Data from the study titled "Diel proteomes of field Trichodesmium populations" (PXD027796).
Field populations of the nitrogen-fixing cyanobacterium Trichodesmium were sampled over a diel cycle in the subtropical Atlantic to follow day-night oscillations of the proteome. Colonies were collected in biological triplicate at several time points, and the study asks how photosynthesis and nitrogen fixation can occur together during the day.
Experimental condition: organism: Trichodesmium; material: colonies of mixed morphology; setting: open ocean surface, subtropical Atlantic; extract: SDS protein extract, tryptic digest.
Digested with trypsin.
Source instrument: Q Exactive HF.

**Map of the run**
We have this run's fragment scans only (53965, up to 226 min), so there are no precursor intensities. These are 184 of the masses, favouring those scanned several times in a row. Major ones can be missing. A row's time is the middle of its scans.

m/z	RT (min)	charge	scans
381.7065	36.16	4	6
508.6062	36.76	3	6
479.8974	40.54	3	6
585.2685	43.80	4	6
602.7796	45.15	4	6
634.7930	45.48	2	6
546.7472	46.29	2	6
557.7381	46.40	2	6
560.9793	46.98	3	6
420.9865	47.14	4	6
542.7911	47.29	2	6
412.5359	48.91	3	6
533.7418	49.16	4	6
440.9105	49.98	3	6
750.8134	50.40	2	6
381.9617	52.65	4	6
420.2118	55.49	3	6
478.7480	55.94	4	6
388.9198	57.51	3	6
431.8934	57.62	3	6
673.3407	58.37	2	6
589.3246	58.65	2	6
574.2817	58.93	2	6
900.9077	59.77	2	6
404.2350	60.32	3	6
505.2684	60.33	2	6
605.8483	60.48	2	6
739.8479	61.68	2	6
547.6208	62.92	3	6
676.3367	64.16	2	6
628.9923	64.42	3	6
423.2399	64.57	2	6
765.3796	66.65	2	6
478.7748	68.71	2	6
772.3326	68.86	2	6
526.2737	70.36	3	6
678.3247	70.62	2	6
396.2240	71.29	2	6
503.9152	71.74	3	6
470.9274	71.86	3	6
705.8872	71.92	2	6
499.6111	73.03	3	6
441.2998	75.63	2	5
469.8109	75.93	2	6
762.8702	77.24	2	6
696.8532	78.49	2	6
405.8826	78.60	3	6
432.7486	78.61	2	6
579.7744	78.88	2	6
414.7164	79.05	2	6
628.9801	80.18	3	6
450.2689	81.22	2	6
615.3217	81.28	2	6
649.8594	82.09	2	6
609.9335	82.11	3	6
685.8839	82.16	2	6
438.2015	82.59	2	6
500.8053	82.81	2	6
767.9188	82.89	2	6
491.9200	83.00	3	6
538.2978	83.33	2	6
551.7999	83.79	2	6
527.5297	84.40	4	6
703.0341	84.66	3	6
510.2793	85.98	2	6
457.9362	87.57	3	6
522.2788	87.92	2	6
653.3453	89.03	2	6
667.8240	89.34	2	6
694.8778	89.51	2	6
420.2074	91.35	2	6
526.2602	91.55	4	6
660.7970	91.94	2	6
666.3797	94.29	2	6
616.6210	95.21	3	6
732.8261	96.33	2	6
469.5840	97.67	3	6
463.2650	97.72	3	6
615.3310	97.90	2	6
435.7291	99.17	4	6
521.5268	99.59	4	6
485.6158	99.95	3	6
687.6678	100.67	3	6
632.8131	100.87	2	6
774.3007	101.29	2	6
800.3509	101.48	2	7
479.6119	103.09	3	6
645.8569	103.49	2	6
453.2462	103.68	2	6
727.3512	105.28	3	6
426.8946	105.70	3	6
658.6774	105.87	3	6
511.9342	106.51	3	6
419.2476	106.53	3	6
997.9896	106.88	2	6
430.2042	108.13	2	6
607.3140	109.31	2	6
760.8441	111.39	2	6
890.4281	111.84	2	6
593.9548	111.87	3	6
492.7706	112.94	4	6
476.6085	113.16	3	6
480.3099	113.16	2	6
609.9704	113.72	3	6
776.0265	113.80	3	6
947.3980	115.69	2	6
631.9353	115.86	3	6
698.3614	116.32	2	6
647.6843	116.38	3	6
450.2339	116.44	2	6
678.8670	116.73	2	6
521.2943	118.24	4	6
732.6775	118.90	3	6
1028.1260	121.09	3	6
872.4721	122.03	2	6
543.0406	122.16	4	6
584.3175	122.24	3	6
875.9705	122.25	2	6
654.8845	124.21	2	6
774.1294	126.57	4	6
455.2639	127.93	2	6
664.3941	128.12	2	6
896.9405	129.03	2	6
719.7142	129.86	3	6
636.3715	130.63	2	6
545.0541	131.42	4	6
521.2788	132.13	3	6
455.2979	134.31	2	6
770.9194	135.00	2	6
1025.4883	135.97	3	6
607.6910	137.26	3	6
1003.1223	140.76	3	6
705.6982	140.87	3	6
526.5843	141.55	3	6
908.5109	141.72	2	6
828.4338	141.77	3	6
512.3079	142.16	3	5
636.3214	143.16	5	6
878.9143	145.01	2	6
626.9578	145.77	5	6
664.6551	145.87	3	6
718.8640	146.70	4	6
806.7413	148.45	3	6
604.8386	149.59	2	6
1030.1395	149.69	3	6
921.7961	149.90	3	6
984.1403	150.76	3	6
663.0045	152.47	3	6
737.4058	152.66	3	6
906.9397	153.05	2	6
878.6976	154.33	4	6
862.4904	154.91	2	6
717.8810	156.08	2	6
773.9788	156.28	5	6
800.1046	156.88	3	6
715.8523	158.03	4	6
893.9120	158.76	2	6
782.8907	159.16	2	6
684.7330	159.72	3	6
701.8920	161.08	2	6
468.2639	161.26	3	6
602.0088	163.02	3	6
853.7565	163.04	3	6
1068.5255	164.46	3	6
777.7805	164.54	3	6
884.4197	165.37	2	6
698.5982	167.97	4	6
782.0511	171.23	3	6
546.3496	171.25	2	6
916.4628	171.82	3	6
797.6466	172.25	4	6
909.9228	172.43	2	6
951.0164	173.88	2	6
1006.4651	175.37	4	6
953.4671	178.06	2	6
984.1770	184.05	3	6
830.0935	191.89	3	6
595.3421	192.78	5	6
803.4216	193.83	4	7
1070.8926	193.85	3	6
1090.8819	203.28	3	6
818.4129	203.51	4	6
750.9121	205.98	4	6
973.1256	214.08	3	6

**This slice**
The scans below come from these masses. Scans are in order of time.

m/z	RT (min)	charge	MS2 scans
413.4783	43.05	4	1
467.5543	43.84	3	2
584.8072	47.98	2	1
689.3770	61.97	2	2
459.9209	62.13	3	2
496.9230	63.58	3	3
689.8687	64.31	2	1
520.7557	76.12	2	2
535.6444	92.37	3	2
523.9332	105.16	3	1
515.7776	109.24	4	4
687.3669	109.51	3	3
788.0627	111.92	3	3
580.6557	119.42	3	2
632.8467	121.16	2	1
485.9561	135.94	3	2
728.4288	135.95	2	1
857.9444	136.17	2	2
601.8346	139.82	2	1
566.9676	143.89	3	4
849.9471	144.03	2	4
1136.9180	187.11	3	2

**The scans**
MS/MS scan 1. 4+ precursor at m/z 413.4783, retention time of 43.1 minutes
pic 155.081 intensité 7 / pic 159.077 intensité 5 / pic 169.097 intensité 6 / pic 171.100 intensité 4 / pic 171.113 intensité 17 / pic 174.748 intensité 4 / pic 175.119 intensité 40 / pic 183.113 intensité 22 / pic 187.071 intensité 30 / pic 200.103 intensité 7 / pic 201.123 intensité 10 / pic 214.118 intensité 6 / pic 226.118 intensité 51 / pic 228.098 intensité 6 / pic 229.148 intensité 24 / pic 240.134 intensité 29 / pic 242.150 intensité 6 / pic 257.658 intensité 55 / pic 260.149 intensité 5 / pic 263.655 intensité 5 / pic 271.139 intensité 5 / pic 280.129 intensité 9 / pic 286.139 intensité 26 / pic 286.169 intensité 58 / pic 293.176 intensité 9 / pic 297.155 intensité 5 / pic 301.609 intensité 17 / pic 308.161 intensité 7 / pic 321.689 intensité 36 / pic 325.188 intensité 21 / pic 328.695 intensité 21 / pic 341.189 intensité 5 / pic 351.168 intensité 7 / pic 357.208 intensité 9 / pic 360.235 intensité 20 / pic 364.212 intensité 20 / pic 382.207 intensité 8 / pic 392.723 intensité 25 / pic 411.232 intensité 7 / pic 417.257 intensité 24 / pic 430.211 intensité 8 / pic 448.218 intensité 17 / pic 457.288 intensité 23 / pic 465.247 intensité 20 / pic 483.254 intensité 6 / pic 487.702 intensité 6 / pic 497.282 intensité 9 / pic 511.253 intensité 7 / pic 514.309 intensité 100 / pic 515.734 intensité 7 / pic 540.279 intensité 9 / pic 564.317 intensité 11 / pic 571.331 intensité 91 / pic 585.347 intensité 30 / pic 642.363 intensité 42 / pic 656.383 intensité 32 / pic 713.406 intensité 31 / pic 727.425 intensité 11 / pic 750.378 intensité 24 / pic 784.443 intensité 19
Identified fragments: 175.12 is y1; 360.24 is y2; 417.26 is y3; 514.31 is y4; 257.66 is y4++; 571.33 is y5; 286.17 is y5++; 642.36 is y6; 321.69 is y6++; 713.41 is y7; 357.21 is y7++; 784.44 is y8; 392.72 is y8++; 483.25 is b4; 497.28 is y4-NH3; 240.13 is b2-H2O; 169.10 is b3-H2O++; 465.25 is b4-H2O; 564.32 is b5-H2O; 750.38 is b7-H2O; 155.08 is internal GP; 159.08 is internal GE-CO; 171.11 is internal VA; 187.07 is internal GE; 200.10 is internal AAG; 214.12 is internal AAA; 226.12 is internal PQ; 242.15 is internal VAA; 271.14 is internal AAAG; 286.14 is internal VGE; 297.16 is internal AAGP; 325.19 is internal PQV; 382.21 is internal PQVG; 511.25 is internal PQVGE
Sequence: EKPQVGEVAAAGPGK[Carbamidomethyl]R, probability 0.75

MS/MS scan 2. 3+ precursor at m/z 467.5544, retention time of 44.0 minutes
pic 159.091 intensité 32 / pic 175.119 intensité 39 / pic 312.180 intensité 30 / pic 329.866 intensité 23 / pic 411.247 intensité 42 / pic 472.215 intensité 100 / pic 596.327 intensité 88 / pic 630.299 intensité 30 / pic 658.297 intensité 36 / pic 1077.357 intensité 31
Identified fragments: 175.12 is y1; 312.18 is y2; 411.25 is y3; 596.33 is y5; 472.22 is b4; 658.30 is b5; 630.30 is a5; 159.09 is immonium W
Sequence: RDAEWM[Oxidation]GQVHR, probability 0.99

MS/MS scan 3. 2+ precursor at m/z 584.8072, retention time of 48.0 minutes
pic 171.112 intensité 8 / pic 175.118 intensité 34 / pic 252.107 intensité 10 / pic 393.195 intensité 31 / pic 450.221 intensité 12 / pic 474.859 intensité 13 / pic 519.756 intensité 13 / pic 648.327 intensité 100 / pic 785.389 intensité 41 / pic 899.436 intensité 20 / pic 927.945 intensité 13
Identified fragments: 175.12 is y1; 648.33 is y6; 785.39 is y7; 393.20 is y7++; 899.44 is y8; 450.22 is y8++; 171.11 is b2; 519.76 is y10-NH3++; 252.11 is internal NH
Sequence: IGVNHGSLSER, probability 0.99

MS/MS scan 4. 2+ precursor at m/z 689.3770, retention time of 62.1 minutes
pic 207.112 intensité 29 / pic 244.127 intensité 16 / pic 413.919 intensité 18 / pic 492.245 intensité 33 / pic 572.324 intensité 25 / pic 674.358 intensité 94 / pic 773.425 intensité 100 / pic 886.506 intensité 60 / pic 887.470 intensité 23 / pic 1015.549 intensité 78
Identified fragments: 674.36 is y6; 773.43 is y7; 886.51 is y8; 1015.55 is y9; 572.32 is y10++; 492.25 is b4; 207.11 is a2
Sequence: SFKELVAERNGK, probability 0.90

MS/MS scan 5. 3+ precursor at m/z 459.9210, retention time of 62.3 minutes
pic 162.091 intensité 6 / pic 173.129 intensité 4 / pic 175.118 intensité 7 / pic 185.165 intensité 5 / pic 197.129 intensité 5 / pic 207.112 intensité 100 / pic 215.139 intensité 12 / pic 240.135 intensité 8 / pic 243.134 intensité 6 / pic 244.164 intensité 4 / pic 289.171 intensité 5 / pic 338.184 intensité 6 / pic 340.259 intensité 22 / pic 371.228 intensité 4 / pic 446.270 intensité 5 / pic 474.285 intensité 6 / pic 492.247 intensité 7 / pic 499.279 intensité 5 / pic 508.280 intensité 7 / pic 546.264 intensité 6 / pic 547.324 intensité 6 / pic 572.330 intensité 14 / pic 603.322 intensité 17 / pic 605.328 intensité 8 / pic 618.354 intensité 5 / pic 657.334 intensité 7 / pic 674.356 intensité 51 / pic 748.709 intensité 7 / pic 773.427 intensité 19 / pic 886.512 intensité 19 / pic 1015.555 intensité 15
Same neutral mass as scan 4, at another charge and at about the same time. The peaks in common include that scan's b4, y6, y7, y8, y9 and y10++.
Identified fragments: 474.29 is y4; 603.32 is y5; 674.36 is y6; 773.43 is y7; 886.51 is y8; 1015.56 is y9; 508.28 is y9++; 572.33 is y10++; 492.25 is b4; 605.33 is b5; 657.33 is y6-NH3; 499.28 is y9-H2O++; 207.11 is a2; 215.14 is internal EL-CO; 243.13 is internal EL; 371.23 is internal KEL
Sequence: SFKELVAERNGK, probability 0.99

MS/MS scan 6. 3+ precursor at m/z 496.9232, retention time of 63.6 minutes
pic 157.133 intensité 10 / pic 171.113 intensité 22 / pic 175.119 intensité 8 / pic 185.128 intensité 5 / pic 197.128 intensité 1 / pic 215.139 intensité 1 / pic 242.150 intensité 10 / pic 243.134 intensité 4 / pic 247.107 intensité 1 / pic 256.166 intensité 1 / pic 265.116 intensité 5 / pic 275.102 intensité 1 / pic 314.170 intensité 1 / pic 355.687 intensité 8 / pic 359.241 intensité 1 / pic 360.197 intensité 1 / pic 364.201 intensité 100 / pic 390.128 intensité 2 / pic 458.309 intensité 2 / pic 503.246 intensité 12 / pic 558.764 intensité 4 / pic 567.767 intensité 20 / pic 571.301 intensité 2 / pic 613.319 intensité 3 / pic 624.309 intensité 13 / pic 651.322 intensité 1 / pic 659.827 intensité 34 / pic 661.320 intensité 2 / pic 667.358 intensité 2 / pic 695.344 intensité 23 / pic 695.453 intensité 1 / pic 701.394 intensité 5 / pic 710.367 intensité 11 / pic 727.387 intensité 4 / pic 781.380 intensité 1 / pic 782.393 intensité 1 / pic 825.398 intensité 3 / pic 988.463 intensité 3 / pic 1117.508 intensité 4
Identified fragments: 175.12 is y1; 360.20 is y3; 364.20 is y6++; 503.25 is y8++; 567.77 is y9++; 624.31 is y10++; 659.83 is y11++; 695.34 is y12++; 171.11 is b2; 242.15 is b3; 613.32 is y5-NH3; 710.37 is y6-NH3; 355.69 is y6-NH3++; 825.40 is y7-NH3; 988.46 is y8-NH3; 1117.51 is y9-NH3; 558.76 is y9-H2O++; 157.13 is internal AI-CO; 185.13 is internal AI; 215.14 is internal IE-CO; 243.13 is internal IE; 256.17 is internal AAI; 314.17 is internal AIE
Sequence: VAAIEYDPNRNAR, probability 0.99

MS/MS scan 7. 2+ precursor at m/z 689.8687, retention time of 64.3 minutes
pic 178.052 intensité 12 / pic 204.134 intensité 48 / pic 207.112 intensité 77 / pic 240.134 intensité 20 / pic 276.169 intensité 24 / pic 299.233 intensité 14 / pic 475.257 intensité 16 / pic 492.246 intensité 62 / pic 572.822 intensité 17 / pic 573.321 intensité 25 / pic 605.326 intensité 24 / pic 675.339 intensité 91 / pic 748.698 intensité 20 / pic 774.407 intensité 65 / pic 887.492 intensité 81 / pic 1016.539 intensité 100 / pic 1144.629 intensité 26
Compared with scan 5, the neutral mass is about 0.98 Da heavier. The peaks in common include scan 5's b4 and b5. Moved by the same mass: that scan's y4 to 475.26, y6 to 675.34, y7 to 774.41, y8 to 887.49, y9 to 1016.54.
Identified fragments: 204.13 is y2; 475.26 is y4; 675.34 is y6; 774.41 is y7; 887.49 is y8; 1016.54 is y9; 1144.63 is y10; 572.82 is y10++; 492.25 is b4; 605.33 is b5; 207.11 is a2; 276.17 is internal FK
Sequence: SFKELVAERN[Deamidated]GK, probability 0.98

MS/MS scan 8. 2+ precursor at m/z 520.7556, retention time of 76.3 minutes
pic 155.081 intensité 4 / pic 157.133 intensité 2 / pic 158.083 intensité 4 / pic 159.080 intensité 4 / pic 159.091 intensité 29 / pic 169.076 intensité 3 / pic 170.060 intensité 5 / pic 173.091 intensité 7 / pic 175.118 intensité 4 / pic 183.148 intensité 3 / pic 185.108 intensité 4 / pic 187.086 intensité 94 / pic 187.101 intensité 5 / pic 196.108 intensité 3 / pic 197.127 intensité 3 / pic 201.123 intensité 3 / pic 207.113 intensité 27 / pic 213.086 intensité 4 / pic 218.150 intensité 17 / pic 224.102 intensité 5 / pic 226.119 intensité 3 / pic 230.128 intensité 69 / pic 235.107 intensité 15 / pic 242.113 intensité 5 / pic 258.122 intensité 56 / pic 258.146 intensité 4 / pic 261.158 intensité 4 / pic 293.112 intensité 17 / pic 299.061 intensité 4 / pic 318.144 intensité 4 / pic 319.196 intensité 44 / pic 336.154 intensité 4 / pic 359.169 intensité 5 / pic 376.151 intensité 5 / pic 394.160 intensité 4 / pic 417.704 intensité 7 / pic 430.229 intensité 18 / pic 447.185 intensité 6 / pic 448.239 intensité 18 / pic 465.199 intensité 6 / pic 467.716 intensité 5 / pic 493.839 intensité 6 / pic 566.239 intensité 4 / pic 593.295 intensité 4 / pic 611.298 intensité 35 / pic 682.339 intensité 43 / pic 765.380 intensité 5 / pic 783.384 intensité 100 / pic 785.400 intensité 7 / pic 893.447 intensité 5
Identified fragments: 218.15 is y2; 319.20 is y3; 448.24 is y4; 611.30 is y5; 682.34 is y6; 783.38 is y7; 258.12 is b2; 359.17 is b3; 201.12 is y2-NH3; 430.23 is y4-H2O; 593.30 is y5-H2O; 765.38 is y7-H2O; 230.13 is a2; 155.08 is internal TA-H2O; 173.09 is internal TA; 207.11 is internal AY-CO; 235.11 is internal AY; 293.11 is internal YE; 318.14 is internal TAY-H2O; 336.15 is internal TAY; 376.15 is internal YET-H2O; 394.16 is internal YET; 465.20 is internal TAYE; 159.09 is immonium W
Sequence: AWTAYETAK, probability 0.99

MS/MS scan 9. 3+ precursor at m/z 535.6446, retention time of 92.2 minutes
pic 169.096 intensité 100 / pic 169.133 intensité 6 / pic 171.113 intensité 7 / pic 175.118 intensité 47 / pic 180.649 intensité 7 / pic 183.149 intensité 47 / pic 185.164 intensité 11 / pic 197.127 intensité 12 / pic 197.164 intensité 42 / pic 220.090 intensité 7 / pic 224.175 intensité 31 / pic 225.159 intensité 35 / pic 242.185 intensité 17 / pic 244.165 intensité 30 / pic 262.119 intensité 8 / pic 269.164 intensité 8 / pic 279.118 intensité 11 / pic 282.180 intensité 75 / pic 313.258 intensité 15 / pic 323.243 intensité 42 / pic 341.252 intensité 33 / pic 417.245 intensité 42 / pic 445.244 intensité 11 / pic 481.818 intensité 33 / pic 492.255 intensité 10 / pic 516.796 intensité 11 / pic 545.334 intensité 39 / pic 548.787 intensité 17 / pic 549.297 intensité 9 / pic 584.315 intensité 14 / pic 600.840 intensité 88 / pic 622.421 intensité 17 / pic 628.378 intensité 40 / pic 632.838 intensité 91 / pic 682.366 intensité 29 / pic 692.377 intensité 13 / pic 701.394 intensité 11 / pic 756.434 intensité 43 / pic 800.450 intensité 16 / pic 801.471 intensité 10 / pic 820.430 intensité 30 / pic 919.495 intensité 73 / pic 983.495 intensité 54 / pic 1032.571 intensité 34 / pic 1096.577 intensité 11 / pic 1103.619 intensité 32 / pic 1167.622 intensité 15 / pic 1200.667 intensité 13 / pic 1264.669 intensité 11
Identified fragments: 175.12 is y1; 417.25 is y3; 545.33 is y4; 692.38 is y5; 820.43 is y6; 983.50 is y7; 492.26 is y7++; 1096.58 is y8; 548.79 is y8++; 1167.62 is y9; 584.32 is y9++; 1264.67 is y10; 632.84 is y10++; 682.37 is y11++; 242.19 is b2; 341.25 is b3; 622.42 is b6; 628.38 is y5-CH4SO; 756.43 is y6-CH4SO; 919.50 is y7-CH4SO; 516.80 is y8-CH4SO++; 1103.62 is y9-CH4SO; 1200.67 is y10-CH4SO; 600.84 is y10-CH4SO++; 224.18 is b2-H2O; 225.16 is b2-NH3; 323.24 is b3-H2O; 313.26 is a3; 169.10 is internal PA; 169.13 is internal VP-CO; 197.13 is internal VP; 282.18 is internal PAL; 445.24 is internal PALY
Sequence: KLVPALYQM[Oxidation]KLER, probability 0.99

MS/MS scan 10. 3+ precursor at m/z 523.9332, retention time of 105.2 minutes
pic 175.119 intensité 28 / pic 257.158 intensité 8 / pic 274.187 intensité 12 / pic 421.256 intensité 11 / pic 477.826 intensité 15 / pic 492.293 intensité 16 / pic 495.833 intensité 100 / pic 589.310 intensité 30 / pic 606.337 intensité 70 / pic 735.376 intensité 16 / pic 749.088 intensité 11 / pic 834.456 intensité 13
Identified fragments: 175.12 is y1; 274.19 is y2; 421.26 is y3; 492.29 is y4; 606.34 is y5; 735.38 is y6; 834.46 is y7; 257.16 is b2; 589.31 is b5
Sequence: KQQFGM[Oxidation]VENAFVR, probability 0.99

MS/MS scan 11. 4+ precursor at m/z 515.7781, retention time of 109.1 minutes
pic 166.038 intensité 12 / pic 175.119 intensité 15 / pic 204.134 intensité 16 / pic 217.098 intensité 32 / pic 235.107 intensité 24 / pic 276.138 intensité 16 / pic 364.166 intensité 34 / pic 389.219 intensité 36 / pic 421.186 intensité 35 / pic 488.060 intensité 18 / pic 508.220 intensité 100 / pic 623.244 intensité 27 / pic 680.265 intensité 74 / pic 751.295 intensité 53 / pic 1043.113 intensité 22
Identified fragments: 204.13 is y2; 364.17 is y3; 421.19 is y4; 508.22 is y5; 623.24 is y6; 680.27 is y7; 751.30 is y8
Sequence: MKKPDKVVLIGVAGDSGC[Carbamidomethyl]GK at M+1, probability 0.90

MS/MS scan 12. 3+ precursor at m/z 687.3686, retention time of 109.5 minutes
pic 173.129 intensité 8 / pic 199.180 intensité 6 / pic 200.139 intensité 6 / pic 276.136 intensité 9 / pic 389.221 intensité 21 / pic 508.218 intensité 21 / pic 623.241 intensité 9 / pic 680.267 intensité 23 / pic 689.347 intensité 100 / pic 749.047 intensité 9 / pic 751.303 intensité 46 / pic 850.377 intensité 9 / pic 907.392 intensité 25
Identified fragments: 508.22 is y5; 623.24 is y6; 680.27 is y7; 751.30 is y8; 850.38 is y9; 907.39 is y10
Sequence: MKKPDKVVLIGVAGDSGC[Carbamidomethyl]GK at M+1, probability 0.90

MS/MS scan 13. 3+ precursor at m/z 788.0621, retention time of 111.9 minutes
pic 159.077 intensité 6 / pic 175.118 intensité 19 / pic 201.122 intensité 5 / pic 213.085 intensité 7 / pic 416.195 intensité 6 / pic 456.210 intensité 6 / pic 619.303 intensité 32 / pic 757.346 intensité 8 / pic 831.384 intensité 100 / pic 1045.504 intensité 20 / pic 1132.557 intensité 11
Identified fragments: 175.12 is y1; 619.30 is y5; 831.38 is y7; 416.20 is y7++; 1045.50 is y9; 1132.56 is y10; 159.08 is b2; 456.21 is b5-NH3; 201.12 is internal SI; 213.09 is internal PD
Sequence: GTGKEQSISITGASTLPDTEVDR, probability 0.90

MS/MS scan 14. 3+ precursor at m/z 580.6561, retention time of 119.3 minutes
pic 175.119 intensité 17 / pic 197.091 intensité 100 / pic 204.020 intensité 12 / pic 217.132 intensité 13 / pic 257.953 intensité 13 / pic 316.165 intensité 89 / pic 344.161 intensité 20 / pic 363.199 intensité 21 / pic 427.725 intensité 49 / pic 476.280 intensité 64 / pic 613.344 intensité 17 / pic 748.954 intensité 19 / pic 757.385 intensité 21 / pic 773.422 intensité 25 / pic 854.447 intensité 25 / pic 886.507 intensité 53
Identified fragments: 175.12 is y1; 363.20 is y3; 476.28 is y4; 613.34 is y5; 757.39 is y7; 854.45 is y8; 427.73 is y8++; 773.42 is b7; 886.51 is b8
Sequence: IEGLRGFIPGSHISTR, probability 0.90

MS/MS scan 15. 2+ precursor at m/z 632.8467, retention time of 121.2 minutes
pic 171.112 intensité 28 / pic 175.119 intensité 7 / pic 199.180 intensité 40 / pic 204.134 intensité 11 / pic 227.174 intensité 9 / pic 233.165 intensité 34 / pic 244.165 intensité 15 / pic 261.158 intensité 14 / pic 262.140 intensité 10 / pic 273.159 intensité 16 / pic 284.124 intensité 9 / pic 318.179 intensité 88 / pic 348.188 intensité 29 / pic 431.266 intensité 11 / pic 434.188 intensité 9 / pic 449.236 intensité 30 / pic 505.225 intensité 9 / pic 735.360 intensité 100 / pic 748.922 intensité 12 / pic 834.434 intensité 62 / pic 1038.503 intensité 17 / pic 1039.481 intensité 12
Identified fragments: 204.13 is y2; 348.19 is y4; 449.24 is y5; 735.36 is y8; 834.43 is y9; 171.11 is b2; 318.18 is b3; 431.27 is b4; 273.16 is y3-H2O; 233.17 is internal LF-CO; 261.16 is internal LF
Sequence: GLFLVTGQTGSGK, probability 0.99

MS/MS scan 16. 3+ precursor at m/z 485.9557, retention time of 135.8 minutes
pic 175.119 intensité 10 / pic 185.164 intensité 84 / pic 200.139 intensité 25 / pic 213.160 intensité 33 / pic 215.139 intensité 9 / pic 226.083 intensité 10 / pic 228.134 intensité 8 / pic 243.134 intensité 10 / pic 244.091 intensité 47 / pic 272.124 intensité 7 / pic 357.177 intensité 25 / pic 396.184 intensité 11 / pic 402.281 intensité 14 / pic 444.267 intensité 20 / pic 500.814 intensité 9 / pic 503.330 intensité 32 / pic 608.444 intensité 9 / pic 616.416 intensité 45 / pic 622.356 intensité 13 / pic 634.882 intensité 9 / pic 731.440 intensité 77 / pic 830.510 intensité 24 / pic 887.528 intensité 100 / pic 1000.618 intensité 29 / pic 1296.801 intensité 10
Identified fragments: 175.12 is y1; 402.28 is y3; 503.33 is y4; 616.42 is y5; 731.44 is y6; 830.51 is y7; 887.53 is y8; 444.27 is y8++; 1000.62 is y9; 500.81 is y9++; 622.36 is y11++; 213.16 is b2; 185.16 is a2; 200.14 is internal NL-CO; 215.14 is internal LT; 226.08 is internal EN-H2O; 228.13 is internal NL; 243.13 is internal LE; 244.09 is internal EN; 272.12 is internal GVD; 357.18 is internal LEN
Sequence: VLENLGVDLTKVR, probability 0.99

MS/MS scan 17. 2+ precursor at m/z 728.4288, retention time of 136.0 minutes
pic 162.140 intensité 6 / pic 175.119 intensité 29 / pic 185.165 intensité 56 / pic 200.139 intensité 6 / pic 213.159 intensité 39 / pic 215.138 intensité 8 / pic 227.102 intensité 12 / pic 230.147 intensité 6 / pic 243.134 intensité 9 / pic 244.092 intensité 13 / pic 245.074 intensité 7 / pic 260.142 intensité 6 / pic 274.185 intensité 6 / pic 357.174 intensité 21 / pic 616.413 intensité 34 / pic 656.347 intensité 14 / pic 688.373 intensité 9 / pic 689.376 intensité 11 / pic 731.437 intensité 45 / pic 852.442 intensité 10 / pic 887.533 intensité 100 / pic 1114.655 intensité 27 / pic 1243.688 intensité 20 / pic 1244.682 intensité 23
The same neutral mass as scan 16, at another charge and at about the same time. Recurring here: scan 16's b2, y1, y5, y6 and y8.
Identified fragments: 175.12 is y1; 274.19 is y2; 616.41 is y5; 731.44 is y6; 887.53 is y8; 1114.66 is y10; 1243.69 is y11; 213.16 is b2; 185.17 is a2; 215.14 is internal LT; 230.15 is internal TK; 243.13 is internal LE; 244.09 is internal EN; 357.17 is internal LEN; 1244.68 is y11 iso1
Sequence: VLENLGVDLTKVR, probability 0.99

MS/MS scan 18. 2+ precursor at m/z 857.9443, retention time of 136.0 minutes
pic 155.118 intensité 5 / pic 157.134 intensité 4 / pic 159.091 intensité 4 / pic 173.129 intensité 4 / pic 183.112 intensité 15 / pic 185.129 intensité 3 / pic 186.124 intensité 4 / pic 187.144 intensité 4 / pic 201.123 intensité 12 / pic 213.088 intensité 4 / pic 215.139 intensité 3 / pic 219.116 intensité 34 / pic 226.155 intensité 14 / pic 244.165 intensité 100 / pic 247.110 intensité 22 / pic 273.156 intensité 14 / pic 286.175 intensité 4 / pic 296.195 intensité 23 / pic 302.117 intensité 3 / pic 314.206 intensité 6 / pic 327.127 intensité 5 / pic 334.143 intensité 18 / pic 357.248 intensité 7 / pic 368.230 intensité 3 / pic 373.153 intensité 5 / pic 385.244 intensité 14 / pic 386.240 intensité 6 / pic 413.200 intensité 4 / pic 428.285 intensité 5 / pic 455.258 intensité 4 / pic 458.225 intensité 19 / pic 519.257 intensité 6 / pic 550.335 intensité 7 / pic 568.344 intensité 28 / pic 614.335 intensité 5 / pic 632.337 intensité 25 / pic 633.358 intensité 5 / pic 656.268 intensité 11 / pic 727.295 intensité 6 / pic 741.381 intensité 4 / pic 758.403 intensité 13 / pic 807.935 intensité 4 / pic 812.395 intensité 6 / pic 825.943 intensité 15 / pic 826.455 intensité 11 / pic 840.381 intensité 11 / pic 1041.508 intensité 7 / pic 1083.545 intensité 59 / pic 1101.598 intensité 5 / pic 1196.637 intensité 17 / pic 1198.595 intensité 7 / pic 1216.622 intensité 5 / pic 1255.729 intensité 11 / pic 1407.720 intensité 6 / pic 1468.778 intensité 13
Identified fragments: 244.17 is y2; 357.25 is y3; 428.29 is y4; 1083.55 is y10; 1196.64 is y11; 1468.78 is y14; 247.11 is b2; 334.14 is b3; 519.26 is b5; 632.34 is b6; 226.16 is y2-H2O; 183.11 is b2-CH4SO; 373.15 is b4-H2O; 455.26 is b5-CH4SO; 568.34 is b6-CH4SO; 614.34 is b6-H2O; 1407.72 is b14-CH4SO; 219.12 is a2; 825.94 is p-CH4SO++; 157.13 is internal AL-CO; 185.13 is internal AL; 186.12 is internal GK; 273.16 is internal SGK; 386.24 is internal SGKL; 656.27 is internal PEGWAD; 159.09 is immonium W
Sequence: M[Oxidation]VSGKLPEGWADALPK, probability 0.99

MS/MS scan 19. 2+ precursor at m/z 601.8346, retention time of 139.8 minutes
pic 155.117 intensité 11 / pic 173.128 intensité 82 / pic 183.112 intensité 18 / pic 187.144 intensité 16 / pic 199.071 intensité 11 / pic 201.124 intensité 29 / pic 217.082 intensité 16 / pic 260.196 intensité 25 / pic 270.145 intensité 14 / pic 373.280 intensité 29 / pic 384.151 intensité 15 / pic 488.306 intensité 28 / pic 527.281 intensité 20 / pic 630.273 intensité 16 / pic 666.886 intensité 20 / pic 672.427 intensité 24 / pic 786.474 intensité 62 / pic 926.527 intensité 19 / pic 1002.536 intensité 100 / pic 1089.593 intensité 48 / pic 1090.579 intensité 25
Identified fragments: 260.20 is y2; 373.28 is y3; 488.31 is y4; 672.43 is y6; 786.47 is y7; 1002.54 is y9; 1089.59 is y10; 201.12 is b2; 183.11 is b2-H2O; 270.15 is b3-H2O; 173.13 is a2; 199.07 is internal SE-H2O; 217.08 is internal SE
Sequence: LSSENALDILK, probability 0.99

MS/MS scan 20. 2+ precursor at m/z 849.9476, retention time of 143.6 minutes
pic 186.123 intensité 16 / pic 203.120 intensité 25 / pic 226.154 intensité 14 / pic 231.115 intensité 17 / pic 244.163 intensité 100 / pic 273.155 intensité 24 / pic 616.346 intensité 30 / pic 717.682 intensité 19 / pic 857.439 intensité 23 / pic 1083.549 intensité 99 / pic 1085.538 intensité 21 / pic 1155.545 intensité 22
Relative to scan 18, the neutral mass is about 15.99 Da lighter. Recurring here: that scan's y2 and y10. Shifted by that mass: that scan's b2 to 231.12, b6 to 616.35.
Identified fragments: 244.16 is y2; 857.44 is y8; 1083.55 is y10; 231.12 is b2; 616.35 is b6; 1085.54 is b10; 226.15 is y2-H2O; 203.12 is a2; 186.12 is internal GK; 273.16 is internal SGK
Sequence: MVSGKLPEGWADALPK, probability 0.90

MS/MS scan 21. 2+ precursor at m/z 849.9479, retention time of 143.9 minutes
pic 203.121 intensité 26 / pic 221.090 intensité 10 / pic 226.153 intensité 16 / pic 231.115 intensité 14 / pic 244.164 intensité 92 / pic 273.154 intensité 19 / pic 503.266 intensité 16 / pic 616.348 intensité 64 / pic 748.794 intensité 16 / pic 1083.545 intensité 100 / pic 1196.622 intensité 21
The same precursor as scan 20 and at about the same time. Recurring here: scan 20's b2, b6, y2 and y10.
Identified fragments: 244.16 is y2; 1083.55 is y10; 1196.62 is y11; 231.12 is b2; 503.27 is b5; 616.35 is b6; 226.15 is y2-H2O; 203.12 is a2; 273.15 is internal SGK
Sequence: MVSGKLPEGWADALPK, probability 0.90

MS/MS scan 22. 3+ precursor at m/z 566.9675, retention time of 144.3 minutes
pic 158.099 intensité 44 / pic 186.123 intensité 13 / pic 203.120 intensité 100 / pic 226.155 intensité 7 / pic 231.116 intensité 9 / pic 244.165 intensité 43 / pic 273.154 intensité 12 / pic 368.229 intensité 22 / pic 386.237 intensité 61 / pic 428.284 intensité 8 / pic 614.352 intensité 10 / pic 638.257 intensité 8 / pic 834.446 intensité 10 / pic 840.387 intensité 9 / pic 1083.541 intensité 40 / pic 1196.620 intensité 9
The same neutral mass as scan 20, in a different charge state. The peaks in common include scan 20's b2, y2 and y10.
Identified fragments: 244.17 is y2; 428.28 is y4; 614.35 is y6; 1083.54 is y10; 1196.62 is y11; 231.12 is b2; 226.16 is y2-H2O; 203.12 is a2; 186.12 is internal GK; 273.15 is internal SGK; 386.24 is internal SGKL
Sequence: MVSGKLPEGWADALPK, probability 0.90

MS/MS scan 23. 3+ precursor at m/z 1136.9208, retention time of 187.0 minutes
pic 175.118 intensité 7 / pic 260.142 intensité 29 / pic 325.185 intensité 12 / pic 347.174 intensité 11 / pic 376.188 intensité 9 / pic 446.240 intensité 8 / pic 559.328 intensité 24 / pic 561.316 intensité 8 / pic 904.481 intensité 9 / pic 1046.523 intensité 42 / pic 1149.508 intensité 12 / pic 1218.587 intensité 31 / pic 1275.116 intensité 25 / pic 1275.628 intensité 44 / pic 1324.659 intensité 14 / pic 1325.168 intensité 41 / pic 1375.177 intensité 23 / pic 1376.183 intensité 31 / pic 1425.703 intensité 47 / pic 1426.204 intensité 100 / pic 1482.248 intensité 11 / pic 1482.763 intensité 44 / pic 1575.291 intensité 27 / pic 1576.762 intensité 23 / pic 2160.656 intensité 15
Identified fragments: 175.12 is y1; 1046.52 is y20++; 1275.12 is y25++; 1324.66 is y26++; 1375.18 is y27++; 1425.70 is y28++; 1482.25 is y29++; 1575.29 is y31++; 260.14 is b2; 347.17 is b3; 446.24 is b4; 559.33 is b5; 1275.63 is y25++ iso1; 1325.17 is y26++ iso1; 1426.20 is y28++ iso1
Sequence: MKSVITTVVTAADAAGRFPSSSDLESVQGSIQR, probability 0.90

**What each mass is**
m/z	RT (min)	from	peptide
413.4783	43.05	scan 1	EKPQVGEVAAAGPGK[Carbamidomethyl]R (uncertain)
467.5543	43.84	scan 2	RDAEWM[Oxidation]GQVHR
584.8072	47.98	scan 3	IGVNHGSLSER
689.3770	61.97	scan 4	SFKELVAERNGK
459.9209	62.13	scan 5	SFKELVAERNGK
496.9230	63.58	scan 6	VAAIEYDPNRNAR
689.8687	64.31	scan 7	SFKELVAERN[Deamidated]GK
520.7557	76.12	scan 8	AWTAYETAK
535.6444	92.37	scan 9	KLVPALYQM[Oxidation]KLER
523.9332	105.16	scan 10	KQQFGM[Oxidation]VENAFVR
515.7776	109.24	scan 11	MKKPDKVVLIGVAGDSGC[Carbamidomethyl]GK at M+1
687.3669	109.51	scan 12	MKKPDKVVLIGVAGDSGC[Carbamidomethyl]GK at M+1
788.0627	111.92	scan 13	GTGKEQSISITGASTLPDTEVDR
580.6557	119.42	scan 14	IEGLRGFIPGSHISTR
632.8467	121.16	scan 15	GLFLVTGQTGSGK
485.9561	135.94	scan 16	VLENLGVDLTKVR
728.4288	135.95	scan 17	VLENLGVDLTKVR
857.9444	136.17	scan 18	M[Oxidation]VSGKLPEGWADALPK
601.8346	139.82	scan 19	LSSENALDILK
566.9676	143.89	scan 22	MVSGKLPEGWADALPK
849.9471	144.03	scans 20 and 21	MVSGKLPEGWADALPK
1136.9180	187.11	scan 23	MKSVITTVVTAADAAGRFPSSSDLESVQGSIQR